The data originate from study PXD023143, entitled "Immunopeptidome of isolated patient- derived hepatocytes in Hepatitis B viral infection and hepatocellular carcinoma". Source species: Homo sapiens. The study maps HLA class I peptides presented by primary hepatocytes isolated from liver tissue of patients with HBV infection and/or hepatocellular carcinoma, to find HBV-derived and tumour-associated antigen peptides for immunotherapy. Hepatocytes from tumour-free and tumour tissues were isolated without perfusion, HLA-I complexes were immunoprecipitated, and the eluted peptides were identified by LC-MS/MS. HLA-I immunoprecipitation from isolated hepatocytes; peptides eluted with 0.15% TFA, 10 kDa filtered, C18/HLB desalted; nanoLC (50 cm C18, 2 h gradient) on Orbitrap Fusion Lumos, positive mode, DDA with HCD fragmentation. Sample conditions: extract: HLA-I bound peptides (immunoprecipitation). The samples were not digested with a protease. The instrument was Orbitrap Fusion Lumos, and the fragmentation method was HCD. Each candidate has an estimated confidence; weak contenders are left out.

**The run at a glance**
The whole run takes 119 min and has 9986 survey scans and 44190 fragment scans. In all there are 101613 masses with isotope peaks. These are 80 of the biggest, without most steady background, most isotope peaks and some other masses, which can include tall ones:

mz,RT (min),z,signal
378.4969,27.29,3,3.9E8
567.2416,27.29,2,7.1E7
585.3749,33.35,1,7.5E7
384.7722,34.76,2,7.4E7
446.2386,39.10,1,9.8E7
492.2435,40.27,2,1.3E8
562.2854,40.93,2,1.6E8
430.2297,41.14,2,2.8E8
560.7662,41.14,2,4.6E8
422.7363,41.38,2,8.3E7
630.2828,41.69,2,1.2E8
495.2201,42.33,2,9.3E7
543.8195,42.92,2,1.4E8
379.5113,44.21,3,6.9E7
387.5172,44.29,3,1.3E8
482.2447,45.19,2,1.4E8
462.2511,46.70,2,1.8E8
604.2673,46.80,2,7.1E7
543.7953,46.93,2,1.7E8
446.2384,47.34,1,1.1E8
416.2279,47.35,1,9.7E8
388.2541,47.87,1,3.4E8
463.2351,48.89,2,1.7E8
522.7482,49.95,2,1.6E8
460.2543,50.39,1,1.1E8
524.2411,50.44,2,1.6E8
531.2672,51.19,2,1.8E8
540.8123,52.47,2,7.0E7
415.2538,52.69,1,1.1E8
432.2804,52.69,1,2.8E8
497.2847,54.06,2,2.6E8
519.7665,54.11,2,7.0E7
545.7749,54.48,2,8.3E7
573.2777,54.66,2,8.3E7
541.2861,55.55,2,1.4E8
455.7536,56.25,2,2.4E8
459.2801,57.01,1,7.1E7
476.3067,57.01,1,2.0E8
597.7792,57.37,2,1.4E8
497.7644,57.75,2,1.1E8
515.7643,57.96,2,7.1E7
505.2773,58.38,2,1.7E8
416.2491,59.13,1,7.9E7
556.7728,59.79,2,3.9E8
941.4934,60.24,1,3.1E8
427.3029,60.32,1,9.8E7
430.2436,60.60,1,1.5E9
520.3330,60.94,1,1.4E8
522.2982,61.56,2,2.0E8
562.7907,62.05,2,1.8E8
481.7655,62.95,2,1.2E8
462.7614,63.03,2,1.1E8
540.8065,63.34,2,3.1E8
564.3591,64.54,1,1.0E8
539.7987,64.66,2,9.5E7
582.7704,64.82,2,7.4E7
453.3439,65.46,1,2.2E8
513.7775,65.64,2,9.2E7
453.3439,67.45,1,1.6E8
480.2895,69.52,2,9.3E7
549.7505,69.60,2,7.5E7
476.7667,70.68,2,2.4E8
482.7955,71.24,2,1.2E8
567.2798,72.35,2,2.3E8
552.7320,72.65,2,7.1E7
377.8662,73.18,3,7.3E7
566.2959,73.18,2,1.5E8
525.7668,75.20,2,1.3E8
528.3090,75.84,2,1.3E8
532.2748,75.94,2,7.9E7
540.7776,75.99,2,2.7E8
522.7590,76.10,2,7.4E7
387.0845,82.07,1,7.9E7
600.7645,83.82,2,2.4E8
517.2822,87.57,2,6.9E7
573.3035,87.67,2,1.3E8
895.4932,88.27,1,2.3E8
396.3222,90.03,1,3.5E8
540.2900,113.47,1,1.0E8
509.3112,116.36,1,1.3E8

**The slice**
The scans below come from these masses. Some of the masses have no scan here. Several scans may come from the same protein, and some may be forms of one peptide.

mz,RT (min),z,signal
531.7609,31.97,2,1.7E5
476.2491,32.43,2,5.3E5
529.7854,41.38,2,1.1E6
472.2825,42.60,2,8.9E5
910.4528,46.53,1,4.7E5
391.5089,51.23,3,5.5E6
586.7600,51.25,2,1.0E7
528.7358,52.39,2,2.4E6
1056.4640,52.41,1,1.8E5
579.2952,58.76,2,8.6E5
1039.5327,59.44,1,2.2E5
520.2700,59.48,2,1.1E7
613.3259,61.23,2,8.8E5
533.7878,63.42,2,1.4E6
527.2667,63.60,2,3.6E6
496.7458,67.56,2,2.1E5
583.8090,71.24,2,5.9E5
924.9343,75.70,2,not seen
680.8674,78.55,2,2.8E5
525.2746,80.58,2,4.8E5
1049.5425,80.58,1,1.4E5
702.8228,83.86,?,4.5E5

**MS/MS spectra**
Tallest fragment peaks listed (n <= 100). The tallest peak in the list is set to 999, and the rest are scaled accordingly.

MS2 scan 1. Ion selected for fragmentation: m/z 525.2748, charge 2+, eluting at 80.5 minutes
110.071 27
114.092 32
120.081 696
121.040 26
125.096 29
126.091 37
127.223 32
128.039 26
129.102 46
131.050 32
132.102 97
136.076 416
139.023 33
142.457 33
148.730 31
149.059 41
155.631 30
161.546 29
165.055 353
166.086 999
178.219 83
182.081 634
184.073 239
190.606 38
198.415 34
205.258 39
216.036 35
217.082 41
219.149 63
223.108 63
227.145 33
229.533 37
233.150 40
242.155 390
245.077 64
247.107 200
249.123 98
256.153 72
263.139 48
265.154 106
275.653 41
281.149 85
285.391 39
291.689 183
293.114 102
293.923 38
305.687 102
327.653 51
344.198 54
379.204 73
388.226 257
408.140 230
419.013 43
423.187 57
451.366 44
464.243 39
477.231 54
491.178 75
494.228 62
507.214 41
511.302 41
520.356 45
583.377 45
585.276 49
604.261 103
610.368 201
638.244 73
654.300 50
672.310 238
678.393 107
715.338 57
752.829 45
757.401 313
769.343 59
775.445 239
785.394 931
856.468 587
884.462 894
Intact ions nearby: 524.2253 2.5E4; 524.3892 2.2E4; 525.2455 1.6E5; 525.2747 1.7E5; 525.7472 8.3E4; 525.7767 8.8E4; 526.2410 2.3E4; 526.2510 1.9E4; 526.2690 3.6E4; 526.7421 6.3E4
Peaks accounted for:
166.086 → y1
265.154 → y2
678.393 → y6
775.445 → y7
388.226 → y7²⁺
585.276 → b5
672.310 → b6
785.394 → b7
884.462 → b8
654.300 → b6-H2O
327.653 → b6-H2O²⁺
247.107 → a2
757.401 → a7
856.468 → a8
511.302 → internal PGRSL
610.368 → internal PGRSLV
120.081 → immonium F
136.076 → immonium Y
Peptide matches: {"[Gln->pyro-Glu]-QYPGRSLVF": "99%"}
From: ATP-dependent RNA helicase DDX24 (DDX24, Q9GZR7)

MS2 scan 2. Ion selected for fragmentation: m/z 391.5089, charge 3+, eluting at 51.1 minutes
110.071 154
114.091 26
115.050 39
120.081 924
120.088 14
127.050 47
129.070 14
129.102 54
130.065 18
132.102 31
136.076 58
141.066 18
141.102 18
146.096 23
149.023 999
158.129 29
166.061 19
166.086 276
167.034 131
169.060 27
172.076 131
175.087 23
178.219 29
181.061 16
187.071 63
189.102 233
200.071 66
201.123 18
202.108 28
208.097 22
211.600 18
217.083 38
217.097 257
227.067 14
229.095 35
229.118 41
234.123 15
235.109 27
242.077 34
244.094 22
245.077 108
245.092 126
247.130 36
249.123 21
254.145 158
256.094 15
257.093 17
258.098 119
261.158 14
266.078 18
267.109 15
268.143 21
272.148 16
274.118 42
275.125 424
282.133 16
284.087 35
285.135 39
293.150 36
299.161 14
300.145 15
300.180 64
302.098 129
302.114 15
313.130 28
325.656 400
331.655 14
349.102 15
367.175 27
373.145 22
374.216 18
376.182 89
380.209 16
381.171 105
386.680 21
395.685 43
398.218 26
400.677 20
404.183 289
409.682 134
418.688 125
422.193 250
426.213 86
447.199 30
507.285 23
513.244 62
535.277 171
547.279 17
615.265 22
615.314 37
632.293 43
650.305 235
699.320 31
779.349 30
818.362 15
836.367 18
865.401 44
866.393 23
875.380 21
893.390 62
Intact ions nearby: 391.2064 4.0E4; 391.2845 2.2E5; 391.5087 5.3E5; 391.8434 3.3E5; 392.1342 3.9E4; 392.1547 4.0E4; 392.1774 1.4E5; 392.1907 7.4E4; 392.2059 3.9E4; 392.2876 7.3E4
Peaks accounted for:
166.086 → y1
275.125 → b2
422.193 → b3
211.600 → b3²⁺
535.277 → b4
268.143 → b4²⁺
650.305 → b5
325.656 → b5²⁺
779.349 → b6
836.367 → b7
418.688 → b7²⁺
893.390 → b8
447.199 → b8²⁺
404.183 → b3-H2O
632.293 → b5-H2O
381.171 → b6-H2O²⁺
818.362 → b7-H2O
409.682 → b7-H2O²⁺
875.380 → b8-H2O
247.130 → a2
507.285 → a4
115.050 → internal GG
169.060 → internal EG-H2O
187.071 → internal EG
201.123 → internal LD-CO
217.083 → internal DE-CO
227.067 → internal DE-H2O
229.095 → internal GGN
229.118 → internal LD
244.094 → internal EGG
245.077 → internal DE
261.158 → internal FL
284.087 → internal DEG-H2O
285.135 → internal HF
302.098 → internal DEG
398.218 → internal HFL
513.244 → internal HFLD
110.071 → immonium H
120.081 → immonium F
Peptide matches: {"HHFLDEGGNF": "99%"}
From: Cytochrome P450 2C9 (CYP2C9, P11712)

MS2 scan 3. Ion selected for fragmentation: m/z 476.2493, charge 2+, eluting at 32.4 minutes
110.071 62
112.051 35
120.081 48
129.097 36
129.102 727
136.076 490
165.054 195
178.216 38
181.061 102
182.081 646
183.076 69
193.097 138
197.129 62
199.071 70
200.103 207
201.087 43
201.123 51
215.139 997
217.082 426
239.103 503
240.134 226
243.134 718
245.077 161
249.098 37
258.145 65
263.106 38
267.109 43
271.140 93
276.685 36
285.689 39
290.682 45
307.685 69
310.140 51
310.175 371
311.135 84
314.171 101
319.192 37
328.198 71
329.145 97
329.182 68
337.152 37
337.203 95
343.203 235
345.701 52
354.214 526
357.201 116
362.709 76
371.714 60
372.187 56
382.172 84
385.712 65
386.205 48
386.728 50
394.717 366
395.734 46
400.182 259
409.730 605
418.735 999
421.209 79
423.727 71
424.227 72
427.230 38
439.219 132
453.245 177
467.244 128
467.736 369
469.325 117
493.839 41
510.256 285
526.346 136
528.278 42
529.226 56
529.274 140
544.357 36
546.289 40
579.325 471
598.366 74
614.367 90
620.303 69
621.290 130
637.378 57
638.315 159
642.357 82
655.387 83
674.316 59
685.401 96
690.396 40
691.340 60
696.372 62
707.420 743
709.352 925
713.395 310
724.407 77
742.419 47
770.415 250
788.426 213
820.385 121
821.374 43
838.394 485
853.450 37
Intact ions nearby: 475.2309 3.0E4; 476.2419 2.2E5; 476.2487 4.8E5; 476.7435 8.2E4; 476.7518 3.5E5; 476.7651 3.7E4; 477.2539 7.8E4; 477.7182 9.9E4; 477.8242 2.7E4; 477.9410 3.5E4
Peaks accounted for:
182.081 → y1
239.103 → y2
310.140 → y3
579.325 → y5
707.420 → y6
354.214 → y6²⁺
418.735 → y7²⁺
245.077 → b2
529.274 → b4
642.357 → b5
713.395 → b6
357.201 → b6²⁺
770.415 → b7
385.712 → b7²⁺
690.396 → y6-NH3
345.701 → y6-NH3²⁺
409.730 → y7-H2O²⁺
696.372 → b6-NH3
217.082 → a2
614.367 → a5
685.401 → a6
742.419 → a7
467.244 → prec-H2O²⁺
467.736 → prec-NH3²⁺
240.134 → internal EK-H2O
258.145 → internal EK
469.325 → internal KRLA
136.076 → immonium Y
Peptide matches: {"DEKRLAGY": "99%"}
From: Integrator complex subunit 8 (INTS8, Q75QN2)

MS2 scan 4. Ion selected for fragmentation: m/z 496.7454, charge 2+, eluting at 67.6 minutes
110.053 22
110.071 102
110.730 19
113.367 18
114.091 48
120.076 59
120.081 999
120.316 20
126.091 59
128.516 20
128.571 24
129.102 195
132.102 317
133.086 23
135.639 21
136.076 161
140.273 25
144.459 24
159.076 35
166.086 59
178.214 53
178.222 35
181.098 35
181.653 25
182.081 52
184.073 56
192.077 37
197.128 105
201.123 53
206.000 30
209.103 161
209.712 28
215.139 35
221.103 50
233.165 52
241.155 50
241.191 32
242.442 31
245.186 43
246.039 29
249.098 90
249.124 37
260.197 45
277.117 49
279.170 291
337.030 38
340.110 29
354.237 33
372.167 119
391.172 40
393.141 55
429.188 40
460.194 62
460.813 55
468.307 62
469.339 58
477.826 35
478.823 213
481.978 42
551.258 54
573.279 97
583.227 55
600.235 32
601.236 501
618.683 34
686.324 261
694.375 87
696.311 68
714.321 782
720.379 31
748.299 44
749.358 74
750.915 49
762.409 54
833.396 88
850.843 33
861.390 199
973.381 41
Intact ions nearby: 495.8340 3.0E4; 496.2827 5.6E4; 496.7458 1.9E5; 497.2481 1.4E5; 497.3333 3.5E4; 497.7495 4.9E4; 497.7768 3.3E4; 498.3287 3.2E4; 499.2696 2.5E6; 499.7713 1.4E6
Peaks accounted for:
132.102 → y1
279.170 → y2
209.103 → b2
372.167 → b3
429.188 → b4
601.236 → b6
714.321 → b7
861.390 → b8
114.091 → y1-H2O
583.227 → b6-H2O
696.311 → b7-H2O
686.324 → a7
833.396 → a8
393.141 → internal YGGD
110.071 → immonium H
120.081 → immonium F
136.076 → immonium Y
Peptide matches: {"AHYGGDIFI": "99%"}
From: Protein kinase C zeta type (PRKCZ, Q05513)

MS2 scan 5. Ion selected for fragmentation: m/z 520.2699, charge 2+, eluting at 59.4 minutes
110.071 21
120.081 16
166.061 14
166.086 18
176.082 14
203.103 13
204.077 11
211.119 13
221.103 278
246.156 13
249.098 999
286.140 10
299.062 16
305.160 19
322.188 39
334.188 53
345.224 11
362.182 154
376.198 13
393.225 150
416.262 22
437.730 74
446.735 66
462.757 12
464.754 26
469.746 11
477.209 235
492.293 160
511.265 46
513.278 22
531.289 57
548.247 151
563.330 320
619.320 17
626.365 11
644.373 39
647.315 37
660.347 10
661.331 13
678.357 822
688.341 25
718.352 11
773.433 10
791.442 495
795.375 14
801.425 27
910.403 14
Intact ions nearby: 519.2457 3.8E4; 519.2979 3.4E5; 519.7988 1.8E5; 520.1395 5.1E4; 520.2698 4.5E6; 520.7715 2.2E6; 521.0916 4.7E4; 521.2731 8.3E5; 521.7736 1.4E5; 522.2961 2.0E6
Peaks accounted for:
166.086 → y1
322.188 → y2
393.225 → y3
492.293 → y4
563.330 → y5
678.357 → y6
791.442 → y7
464.754 → y8²⁺
249.098 → b2
362.182 → b3
477.209 → b4
548.247 → b5
647.315 → b6
718.352 → b7
437.730 → b8²⁺
305.160 → y2-NH3
376.198 → y3-NH3
660.347 → y6-H2O
661.331 → y6-NH3
773.433 → y7-H2O
221.103 → a2
334.188 → a3
619.320 → a6
511.265 → prec-H2O²⁺
286.140 → internal DAV
110.071 → immonium H
120.081 → immonium F
Peptide matches: {"[Gln->pyro-Glu]-QHIDAVARF": "99%"}
From: ATP-dependent RNA helicase DDX24 (DDX24, Q9GZR7)

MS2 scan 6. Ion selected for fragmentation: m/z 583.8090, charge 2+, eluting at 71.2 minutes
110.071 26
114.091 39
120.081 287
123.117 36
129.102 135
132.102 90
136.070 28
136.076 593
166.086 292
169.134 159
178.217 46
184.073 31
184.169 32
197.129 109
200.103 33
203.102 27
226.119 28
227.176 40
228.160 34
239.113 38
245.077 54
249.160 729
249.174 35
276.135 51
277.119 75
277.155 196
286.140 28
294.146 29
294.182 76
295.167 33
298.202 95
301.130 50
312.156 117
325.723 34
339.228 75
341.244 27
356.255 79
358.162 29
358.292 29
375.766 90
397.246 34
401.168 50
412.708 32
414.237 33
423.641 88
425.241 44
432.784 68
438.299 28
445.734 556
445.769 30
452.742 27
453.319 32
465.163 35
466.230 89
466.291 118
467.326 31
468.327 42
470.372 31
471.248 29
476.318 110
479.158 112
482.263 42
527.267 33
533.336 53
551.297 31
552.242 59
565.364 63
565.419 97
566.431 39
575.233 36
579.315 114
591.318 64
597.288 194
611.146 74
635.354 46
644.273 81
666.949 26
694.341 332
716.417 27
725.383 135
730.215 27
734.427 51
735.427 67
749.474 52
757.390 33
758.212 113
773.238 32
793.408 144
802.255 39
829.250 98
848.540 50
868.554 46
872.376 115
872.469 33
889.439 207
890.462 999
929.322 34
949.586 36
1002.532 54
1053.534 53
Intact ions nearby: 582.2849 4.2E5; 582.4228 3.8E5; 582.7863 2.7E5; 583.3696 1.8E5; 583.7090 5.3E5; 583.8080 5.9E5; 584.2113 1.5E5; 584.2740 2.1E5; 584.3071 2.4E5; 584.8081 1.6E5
Peaks accounted for:
166.086 → y1
294.182 → y2
466.230 → y4
579.315 → y5
694.341 → y6
793.408 → y7
890.462 → y8
445.734 → y8²⁺
1053.534 → y9
527.267 → y9²⁺
277.155 → b2
249.160 → a2
169.134 → internal PV-CO
197.129 → internal PV
286.140 → internal DLG
312.156 → internal PVD
401.168 → internal DLGD
414.237 → internal LGDK
425.241 → internal PVDL
482.263 → internal PVDLG
597.288 → internal PVDLGD
120.081 → immonium F
136.076 → immonium Y
Peptide matches: {"IYPVDLGDKF": "99%"}
From: DNA-directed RNA polymerases I, II, and III subunit RPABC3 (POLR2H, P52434)

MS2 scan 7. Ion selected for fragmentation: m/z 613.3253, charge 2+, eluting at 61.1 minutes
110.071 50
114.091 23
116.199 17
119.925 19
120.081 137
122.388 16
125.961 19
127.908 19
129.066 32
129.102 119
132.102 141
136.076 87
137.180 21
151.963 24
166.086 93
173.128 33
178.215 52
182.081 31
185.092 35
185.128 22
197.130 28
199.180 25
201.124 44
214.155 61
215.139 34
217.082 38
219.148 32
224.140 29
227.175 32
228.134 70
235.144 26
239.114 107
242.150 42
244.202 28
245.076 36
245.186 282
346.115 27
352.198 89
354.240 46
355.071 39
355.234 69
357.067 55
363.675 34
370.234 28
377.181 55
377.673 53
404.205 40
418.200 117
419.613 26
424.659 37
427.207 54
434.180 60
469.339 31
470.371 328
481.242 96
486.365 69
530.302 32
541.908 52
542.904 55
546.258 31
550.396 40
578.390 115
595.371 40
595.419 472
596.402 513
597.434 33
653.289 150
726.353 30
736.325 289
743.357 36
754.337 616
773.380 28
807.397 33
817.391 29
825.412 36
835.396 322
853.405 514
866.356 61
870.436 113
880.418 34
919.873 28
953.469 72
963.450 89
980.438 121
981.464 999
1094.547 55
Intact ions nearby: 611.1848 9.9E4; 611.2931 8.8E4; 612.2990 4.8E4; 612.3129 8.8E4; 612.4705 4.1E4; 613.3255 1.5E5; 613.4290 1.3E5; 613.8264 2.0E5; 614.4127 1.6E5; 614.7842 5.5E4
Peaks accounted for:
132.102 → y1
245.186 → y2
239.114 → b2
352.198 → b3
481.242 → b4
653.289 → b6
754.337 → b7
377.673 → b7²⁺
853.405 → b8
427.207 → b8²⁺
981.464 → b9
1094.547 → b10
114.091 → y1-H2O
227.175 → y2-H2O
355.234 → y3-H2O
736.325 → b7-H2O
835.396 → b8-H2O
418.200 → b8-H2O²⁺
963.450 → b9-H2O
825.412 → a8
953.469 → a9
173.128 → internal TV-CO
201.124 → internal TV
214.155 → internal QI-CO
217.082 → internal DT
228.134 → internal VQ
242.150 → internal QI
110.071 → immonium H
Peptide matches: {"THLEGDTVQII": "99%"}
From: Complement factor H-related protein 1 (CFHR1, Q03591) (or a close relative)

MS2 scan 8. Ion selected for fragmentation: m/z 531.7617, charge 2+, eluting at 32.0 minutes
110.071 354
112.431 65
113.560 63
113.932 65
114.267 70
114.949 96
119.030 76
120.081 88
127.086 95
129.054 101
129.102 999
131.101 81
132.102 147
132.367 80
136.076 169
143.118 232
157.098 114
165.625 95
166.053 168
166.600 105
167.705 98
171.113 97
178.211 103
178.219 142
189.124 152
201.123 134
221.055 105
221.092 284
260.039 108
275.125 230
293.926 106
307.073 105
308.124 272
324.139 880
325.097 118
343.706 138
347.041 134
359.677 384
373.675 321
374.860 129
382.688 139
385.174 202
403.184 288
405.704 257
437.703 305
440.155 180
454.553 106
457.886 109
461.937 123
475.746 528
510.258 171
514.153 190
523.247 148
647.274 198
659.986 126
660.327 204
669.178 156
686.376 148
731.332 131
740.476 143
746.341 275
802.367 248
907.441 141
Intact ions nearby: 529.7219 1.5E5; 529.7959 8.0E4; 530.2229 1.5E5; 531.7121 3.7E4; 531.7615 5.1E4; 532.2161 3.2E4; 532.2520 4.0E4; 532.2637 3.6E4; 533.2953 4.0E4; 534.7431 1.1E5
Peaks accounted for:
132.102 → y1
189.124 → y2
275.125 → b2
403.184 → b3
647.274 → b5
324.139 → b5²⁺
746.341 → b6
373.675 → b6²⁺
437.703 → b7²⁺
171.113 → y2-H2O
385.174 → b3-H2O
523.247 → prec-NH3²⁺
110.071 → immonium H
Peptide matches: {"HHQPM[Oxidation]VQGI": "99%"}
From: Protein unc-13 homolog D (UNC13D, Q70J99)

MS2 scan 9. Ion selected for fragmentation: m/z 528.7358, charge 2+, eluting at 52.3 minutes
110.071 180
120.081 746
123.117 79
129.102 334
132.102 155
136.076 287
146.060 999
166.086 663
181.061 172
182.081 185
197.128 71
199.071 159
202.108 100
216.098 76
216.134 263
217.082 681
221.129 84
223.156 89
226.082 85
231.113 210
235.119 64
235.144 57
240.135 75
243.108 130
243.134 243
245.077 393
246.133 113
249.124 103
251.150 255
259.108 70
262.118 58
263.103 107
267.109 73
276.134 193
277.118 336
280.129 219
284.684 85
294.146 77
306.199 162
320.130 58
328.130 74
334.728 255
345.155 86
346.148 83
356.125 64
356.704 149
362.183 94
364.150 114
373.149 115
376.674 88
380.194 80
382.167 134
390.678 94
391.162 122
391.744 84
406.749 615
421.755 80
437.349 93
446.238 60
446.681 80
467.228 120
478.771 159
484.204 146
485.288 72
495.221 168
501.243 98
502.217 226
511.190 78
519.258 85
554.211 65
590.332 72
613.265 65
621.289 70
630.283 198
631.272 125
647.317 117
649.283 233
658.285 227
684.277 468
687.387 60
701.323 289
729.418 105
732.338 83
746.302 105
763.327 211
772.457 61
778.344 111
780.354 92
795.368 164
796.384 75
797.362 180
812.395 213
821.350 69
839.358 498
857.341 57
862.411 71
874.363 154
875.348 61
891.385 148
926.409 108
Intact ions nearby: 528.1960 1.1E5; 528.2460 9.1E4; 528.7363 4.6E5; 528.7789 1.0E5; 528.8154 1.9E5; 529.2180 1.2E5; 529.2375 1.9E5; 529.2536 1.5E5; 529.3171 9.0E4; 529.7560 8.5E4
Peaks accounted for:
166.086 → y1
294.146 → y2
812.395 → y6
245.077 → b2
502.217 → b4
649.283 → b5
763.327 → b6
382.167 → b6²⁺
891.385 → b7
276.134 → y2-H2O
277.118 → y2-NH3
391.162 → y3-NH3
795.368 → y6-NH3
484.204 → b4-H2O
631.272 → b5-H2O
746.302 → b6-NH3
874.363 → b7-NH3
217.082 → a2
621.289 → a5
519.258 → internal KEFN
120.081 → immonium F
Peptide matches: {"DEKEFNQF": "99%"}
From: Dysferlin (DYSF, O75923)

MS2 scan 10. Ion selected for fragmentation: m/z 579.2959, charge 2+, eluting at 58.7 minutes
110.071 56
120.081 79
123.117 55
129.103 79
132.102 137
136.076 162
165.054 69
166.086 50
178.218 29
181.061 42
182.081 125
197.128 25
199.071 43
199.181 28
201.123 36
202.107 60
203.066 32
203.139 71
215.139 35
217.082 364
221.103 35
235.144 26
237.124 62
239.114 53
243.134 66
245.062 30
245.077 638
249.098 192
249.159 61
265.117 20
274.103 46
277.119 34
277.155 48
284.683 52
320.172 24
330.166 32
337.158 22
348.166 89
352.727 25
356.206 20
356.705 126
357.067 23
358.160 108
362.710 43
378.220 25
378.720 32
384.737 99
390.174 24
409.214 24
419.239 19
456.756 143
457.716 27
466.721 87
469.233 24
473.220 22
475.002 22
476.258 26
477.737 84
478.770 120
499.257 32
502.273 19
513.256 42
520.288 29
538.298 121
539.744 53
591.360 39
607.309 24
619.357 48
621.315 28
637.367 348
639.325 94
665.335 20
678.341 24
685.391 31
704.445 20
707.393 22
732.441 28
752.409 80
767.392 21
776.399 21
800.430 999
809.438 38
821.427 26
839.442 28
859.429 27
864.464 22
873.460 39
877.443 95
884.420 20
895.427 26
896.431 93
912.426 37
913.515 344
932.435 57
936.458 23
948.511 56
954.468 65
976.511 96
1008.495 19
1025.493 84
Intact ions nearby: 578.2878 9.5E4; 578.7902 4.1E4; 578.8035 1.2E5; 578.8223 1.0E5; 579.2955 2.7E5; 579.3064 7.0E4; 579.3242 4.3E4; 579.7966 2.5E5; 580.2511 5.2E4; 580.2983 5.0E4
Peaks accounted for:
182.081 → y1
538.298 → y4
637.367 → y5
800.430 → y6
913.515 → y7
245.077 → b2
358.160 → b3
776.399 → b6
877.443 → b7
976.511 → b8
520.288 → y4-H2O
619.357 → y5-H2O
859.429 → b7-H2O
217.082 → a2
330.166 → a3
948.511 → a8
201.123 → internal TV
215.139 → internal EI-CO
243.134 → internal EI
249.159 → internal IY-CO
277.155 → internal IY
419.239 → internal YVR
136.076 → immonium Y
Peptide matches: {"DEIYVRTVY": "99%"}
From: Glutathione S-transferase A4 (GSTA4, O15217)

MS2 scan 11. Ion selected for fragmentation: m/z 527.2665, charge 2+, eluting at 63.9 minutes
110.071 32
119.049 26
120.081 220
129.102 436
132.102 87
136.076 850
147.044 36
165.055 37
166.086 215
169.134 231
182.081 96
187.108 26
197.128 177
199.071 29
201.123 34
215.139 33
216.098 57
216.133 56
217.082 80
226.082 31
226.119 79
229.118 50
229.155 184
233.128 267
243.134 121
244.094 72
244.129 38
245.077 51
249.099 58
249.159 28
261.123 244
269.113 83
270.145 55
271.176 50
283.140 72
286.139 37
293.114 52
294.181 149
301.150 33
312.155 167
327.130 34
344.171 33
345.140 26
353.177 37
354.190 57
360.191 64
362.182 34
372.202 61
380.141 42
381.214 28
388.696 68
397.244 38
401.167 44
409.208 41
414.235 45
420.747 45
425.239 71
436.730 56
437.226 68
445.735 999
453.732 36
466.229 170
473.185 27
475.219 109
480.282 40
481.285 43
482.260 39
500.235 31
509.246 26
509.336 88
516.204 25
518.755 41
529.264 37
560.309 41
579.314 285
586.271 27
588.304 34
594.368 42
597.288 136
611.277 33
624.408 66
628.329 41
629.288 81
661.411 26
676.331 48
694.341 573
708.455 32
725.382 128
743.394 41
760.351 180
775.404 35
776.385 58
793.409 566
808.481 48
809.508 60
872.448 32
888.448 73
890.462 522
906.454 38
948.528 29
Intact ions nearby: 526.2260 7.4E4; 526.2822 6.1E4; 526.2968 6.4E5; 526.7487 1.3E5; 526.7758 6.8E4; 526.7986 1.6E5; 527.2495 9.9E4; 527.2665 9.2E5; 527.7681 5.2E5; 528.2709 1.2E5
Compared with scan 6, the neutral mass is about 113.09 Da lighter. Shared peaks include that scan's y1, y2, y4, y5, y6, y7, y8 and y8²⁺.
Peaks accounted for:
166.086 → y1
294.181 → y2
409.208 → y3
466.229 → y4
579.314 → y5
694.341 → y6
793.409 → y7
890.462 → y8
445.735 → y8²⁺
261.123 → b2
360.191 → b3
475.219 → b4
588.304 → b5
760.351 → b7
888.448 → b8
676.331 → y6-H2O
775.404 → y7-H2O
776.385 → y7-NH3
388.696 → y7-NH3²⁺
872.448 → y8-H2O
436.730 → y8-H2O²⁺
437.226 → y8-NH3²⁺
233.128 → a2
560.309 → a5
518.755 → prec-NH3²⁺
169.134 → internal PV-CO
197.128 → internal PV
201.123 → internal DL-CO
216.133 → internal DK-CO
229.118 → internal DL
244.129 → internal DK
286.139 → internal DLG
301.150 → internal GDK
312.155 → internal PVD
401.167 → internal DLGD
414.235 → internal LGDK
425.239 → internal PVDL
482.260 → internal PVDLG
597.288 → internal PVDLGD
120.081 → immonium F
136.076 → immonium Y
Peptide matches: {"YPVDLGDKF": "99%"}
From: DNA-directed RNA polymerases I, II, and III subunit RPABC3 (POLR2H, P52434)

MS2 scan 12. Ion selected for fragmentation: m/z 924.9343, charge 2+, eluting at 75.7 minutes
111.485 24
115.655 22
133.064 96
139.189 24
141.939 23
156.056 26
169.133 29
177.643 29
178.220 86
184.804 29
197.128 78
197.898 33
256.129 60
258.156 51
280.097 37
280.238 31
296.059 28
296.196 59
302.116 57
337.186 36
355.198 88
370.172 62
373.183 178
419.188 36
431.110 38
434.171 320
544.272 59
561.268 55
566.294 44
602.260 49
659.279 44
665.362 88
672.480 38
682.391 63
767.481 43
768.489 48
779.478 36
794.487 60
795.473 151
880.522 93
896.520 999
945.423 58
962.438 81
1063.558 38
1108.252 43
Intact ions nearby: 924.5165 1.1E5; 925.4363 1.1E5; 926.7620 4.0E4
Peaks accounted for:
280.097 → y2
434.171 → y4
602.260 → y6
659.279 → y7
256.129 → b3
355.198 → b4
370.172 → y4-CH4SO
337.186 → b4-H2O
Peptide matches: {"SAPVVPSSFNFGGPAPGM[Oxidation]N": "90%"}
From: Importin-7 (IPO7, O95373)

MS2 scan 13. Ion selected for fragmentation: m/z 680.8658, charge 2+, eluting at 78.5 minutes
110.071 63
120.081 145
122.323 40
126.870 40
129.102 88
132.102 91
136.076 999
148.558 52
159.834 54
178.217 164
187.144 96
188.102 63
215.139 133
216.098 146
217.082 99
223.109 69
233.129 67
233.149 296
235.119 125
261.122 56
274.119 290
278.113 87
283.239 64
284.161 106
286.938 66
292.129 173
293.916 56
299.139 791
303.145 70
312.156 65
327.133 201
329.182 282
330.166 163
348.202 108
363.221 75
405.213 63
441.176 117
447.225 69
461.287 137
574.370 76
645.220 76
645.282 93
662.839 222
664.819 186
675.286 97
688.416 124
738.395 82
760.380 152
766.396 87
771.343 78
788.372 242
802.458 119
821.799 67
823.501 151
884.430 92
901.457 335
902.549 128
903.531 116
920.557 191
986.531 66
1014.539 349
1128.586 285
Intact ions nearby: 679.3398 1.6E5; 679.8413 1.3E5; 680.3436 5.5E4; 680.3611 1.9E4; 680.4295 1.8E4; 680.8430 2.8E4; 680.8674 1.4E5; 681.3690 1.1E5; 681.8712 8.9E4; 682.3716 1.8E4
Peaks accounted for:
132.102 → y1
233.149 → y2
823.501 → y7
920.557 → y8
327.133 → b2
441.176 → b3
675.286 → b5
788.372 → b6
901.457 → b7
1014.539 → b8
1128.586 → b9
215.139 → y2-H2O
329.182 → y3-H2O
330.166 → y3-NH3
902.549 → y8-H2O
903.531 → y8-NH3
771.343 → b6-NH3
884.430 → b7-NH3
299.139 → a2
760.380 → a6
188.102 → internal NT-CO
216.098 → internal NT
235.119 → internal PH
278.113 → internal YN
348.202 → internal PHL
461.287 → internal PHLL
574.370 → internal PHLLL
688.416 → internal PHLLLN
110.071 → immonium H
136.076 → immonium Y
Peptide matches: {"YYNPHLLLNTL": "99%"}
From: Importin-7 (IPO7, O95373)

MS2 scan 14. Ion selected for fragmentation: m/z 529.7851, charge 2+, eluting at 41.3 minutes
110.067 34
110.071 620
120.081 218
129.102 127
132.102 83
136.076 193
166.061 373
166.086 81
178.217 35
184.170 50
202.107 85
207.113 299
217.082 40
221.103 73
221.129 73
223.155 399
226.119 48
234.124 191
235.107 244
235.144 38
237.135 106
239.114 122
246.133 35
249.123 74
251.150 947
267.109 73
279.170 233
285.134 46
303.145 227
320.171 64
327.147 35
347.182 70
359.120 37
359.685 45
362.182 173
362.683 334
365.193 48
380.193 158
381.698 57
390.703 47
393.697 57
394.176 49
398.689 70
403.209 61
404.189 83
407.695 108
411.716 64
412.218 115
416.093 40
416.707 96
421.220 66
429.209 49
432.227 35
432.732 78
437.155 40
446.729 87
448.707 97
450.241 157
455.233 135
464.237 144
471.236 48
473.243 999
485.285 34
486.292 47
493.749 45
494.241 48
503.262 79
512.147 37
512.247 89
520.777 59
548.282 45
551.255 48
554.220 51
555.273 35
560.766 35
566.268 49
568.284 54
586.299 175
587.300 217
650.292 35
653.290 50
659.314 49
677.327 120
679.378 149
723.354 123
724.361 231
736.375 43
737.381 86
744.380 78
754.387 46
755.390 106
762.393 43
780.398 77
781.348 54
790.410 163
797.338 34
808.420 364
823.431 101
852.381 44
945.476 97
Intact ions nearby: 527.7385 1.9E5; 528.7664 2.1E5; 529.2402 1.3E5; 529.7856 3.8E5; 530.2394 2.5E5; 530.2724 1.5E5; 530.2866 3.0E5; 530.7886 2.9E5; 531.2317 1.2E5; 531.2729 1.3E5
Peaks accounted for:
132.102 → y1
279.170 → y2
679.378 → y6
808.420 → y7
945.476 → y8
473.243 → y8²⁺
251.150 → b2
380.193 → b3
551.255 → b5
780.398 → b7
390.703 → b7²⁺
464.237 → b8²⁺
790.410 → y7-H2O
362.182 → b3-H2O
762.393 → b7-H2O
381.698 → b7-H2O²⁺
455.233 → b8-H2O²⁺
223.155 → a2
520.777 → prec-H2O²⁺
221.129 → internal TF-CO
239.114 → internal HE-CO
249.123 → internal TF
267.109 → internal HE
429.209 → internal EGNK
110.071 → immonium H
120.081 → immonium F
Peptide matches: {"IHEGNKTFL": "99%"}
From: Rap guanine nucleotide exchange factor 5 (RAPGEF5, Q92565)

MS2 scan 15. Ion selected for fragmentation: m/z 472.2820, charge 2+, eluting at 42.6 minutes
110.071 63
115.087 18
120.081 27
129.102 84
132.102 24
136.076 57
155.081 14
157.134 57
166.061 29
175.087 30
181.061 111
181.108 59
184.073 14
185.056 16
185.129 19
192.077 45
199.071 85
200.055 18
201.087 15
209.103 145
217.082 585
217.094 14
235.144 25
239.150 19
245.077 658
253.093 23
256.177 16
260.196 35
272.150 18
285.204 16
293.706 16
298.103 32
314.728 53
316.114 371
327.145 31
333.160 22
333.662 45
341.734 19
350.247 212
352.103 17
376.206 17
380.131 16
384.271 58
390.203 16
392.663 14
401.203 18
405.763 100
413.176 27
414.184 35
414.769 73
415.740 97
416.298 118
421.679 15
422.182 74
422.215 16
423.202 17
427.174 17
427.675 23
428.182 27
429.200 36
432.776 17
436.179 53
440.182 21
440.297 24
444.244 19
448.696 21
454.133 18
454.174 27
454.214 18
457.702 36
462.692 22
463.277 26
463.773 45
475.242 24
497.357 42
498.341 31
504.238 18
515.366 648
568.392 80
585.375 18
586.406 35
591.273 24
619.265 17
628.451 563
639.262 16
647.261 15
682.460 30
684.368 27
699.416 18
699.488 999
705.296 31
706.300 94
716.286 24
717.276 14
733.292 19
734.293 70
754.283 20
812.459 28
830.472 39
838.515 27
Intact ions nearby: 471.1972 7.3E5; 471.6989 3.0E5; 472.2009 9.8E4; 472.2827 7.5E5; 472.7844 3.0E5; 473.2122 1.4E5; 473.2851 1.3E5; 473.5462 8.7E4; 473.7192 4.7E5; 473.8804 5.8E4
Peaks accounted for:
132.102 → y1
260.196 → y2
416.298 → y3
515.366 → y4
628.451 → y5
314.728 → y5²⁺
699.488 → y6
350.247 → y6²⁺
414.769 → y7²⁺
245.077 → b2
316.114 → b3
429.200 → b4
684.368 → b6
812.459 → b7
497.357 → y4-H2O
498.341 → y4-NH3
682.460 → y6-NH3
341.734 → y6-NH3²⁺
405.763 → y7-H2O²⁺
298.103 → b3-H2O
217.082 → a2
401.203 → a4
463.277 → prec-H2O²⁺
463.773 → prec-NH3²⁺
157.134 → internal AI-CO
185.129 → internal AI
201.087 → internal EA
256.177 → internal VR
285.204 → internal RK
384.271 → internal VRK
440.297 → internal AIVR
Peptide matches: {"DEAIVRKL": "99%"}
From: Guanine nucleotide exchange protein SMCR8 (SMCR8, Q8TEV9)

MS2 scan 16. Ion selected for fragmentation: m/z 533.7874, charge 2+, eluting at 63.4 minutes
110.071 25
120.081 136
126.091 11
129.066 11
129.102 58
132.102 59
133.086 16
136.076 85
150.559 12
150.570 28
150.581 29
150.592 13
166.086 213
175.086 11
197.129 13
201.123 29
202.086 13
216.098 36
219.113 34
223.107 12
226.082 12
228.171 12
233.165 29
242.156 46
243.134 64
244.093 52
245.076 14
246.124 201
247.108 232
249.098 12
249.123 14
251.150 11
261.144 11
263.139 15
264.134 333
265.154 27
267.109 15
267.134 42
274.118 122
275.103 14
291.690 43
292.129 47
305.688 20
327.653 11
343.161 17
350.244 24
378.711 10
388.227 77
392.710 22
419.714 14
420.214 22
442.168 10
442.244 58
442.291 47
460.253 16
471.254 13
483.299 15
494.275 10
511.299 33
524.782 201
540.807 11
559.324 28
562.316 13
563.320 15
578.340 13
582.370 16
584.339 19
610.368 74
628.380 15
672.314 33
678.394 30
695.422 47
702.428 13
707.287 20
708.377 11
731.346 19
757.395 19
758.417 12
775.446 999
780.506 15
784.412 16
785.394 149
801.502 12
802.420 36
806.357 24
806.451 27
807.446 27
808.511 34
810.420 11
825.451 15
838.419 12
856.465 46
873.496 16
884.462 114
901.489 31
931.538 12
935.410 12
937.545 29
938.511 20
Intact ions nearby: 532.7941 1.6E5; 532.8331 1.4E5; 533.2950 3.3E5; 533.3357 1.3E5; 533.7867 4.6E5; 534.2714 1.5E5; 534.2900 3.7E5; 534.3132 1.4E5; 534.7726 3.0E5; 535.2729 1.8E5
Compared with scan 1, this peptide measures about 17.03 Da heavier. Shared peaks include scan 1's y1, y2, y6, y7 and y7²⁺. Shifted by that mass: scan 1's b7 to 802.420, b8 to 901.489.
Peaks accounted for:
166.086 → y1
265.154 → y2
678.394 → y6
775.446 → y7
388.227 → y7²⁺
938.511 → y8
292.129 → b2
802.420 → b7
901.489 → b8
758.417 → y7-NH3
274.118 → b2-H2O
275.103 → b2-NH3
672.314 → b6-NH3
784.412 → b7-H2O
785.394 → b7-NH3
392.710 → b7-H2O²⁺
884.462 → b8-NH3
442.244 → b8-H2O²⁺
264.134 → a2
873.496 → a8
524.782 → prec-H2O²⁺
201.123 → internal SL
511.299 → internal PGRSL
610.368 → internal PGRSLV
120.081 → immonium F
136.076 → immonium Y
Peptide matches: {"QYPGRSLVF": "99%"}
From: ATP-dependent RNA helicase DDX24 (DDX24, Q9GZR7)

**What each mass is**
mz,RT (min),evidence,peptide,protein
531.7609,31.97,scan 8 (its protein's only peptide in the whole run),HHQPM[Oxidation]VQGI,UNC13D (rests on one peptide)
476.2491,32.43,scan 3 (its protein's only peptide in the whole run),DEKRLAGY,INTS8 (rests on one peptide)
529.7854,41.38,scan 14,IHEGNKTFL,RAPGEF5
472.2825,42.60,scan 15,DEAIVRKL,SMCR8
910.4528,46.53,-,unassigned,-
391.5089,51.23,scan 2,HHFLDEGGNF,CYP2C9
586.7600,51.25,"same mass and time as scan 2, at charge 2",HHFLDEGGNF,CYP2C9
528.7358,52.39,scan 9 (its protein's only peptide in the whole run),DEKEFNQF,DYSF (rests on one peptide)
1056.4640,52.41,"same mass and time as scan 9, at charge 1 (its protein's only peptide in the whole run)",DEKEFNQF,DYSF (rests on one peptide)
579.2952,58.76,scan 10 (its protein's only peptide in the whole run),DEIYVRTVY,GSTA4 (rests on one peptide)
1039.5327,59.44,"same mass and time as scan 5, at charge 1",[Gln->pyro-Glu]-QHIDAVARF,DDX24
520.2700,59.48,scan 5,[Gln->pyro-Glu]-QHIDAVARF,DDX24
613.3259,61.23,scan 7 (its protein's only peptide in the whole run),THLEGDTVQII,CFHR1 (or a close relative) (rests on one peptide)
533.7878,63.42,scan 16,QYPGRSLVF,DDX24
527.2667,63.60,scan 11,YPVDLGDKF,POLR2H
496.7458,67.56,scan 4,AHYGGDIFI,PRKCZ
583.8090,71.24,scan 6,IYPVDLGDKF,POLR2H
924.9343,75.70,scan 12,SAPVVPSSFNFGGPAPGM[Oxidation]N,IPO7
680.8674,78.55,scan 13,YYNPHLLLNTL,IPO7
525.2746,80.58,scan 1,[Gln->pyro-Glu]-QYPGRSLVF,DDX24
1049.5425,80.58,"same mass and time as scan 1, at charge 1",[Gln->pyro-Glu]-QYPGRSLVF,DDX24
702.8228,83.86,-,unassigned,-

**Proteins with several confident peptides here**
- Scans 1, 5 and 16: 2 peptides of ATP-dependent RNA helicase DDX24 (DDX24, Q9GZR7). These scans cover residues 405-413 and 585-593 of its 859 residues.
- Scans 6 and 11: 2 peptides of DNA-directed RNA polymerases I, II, and III subunit RPABC3 (POLR2H, P52434). These scans cover residues 47-56 of its 150 residues.
- Scans 12 and 13: 2 peptides of Importin-7 (IPO7, O95373). These scans cover residues 791-801 and 1020-1038 of its 1038 residues.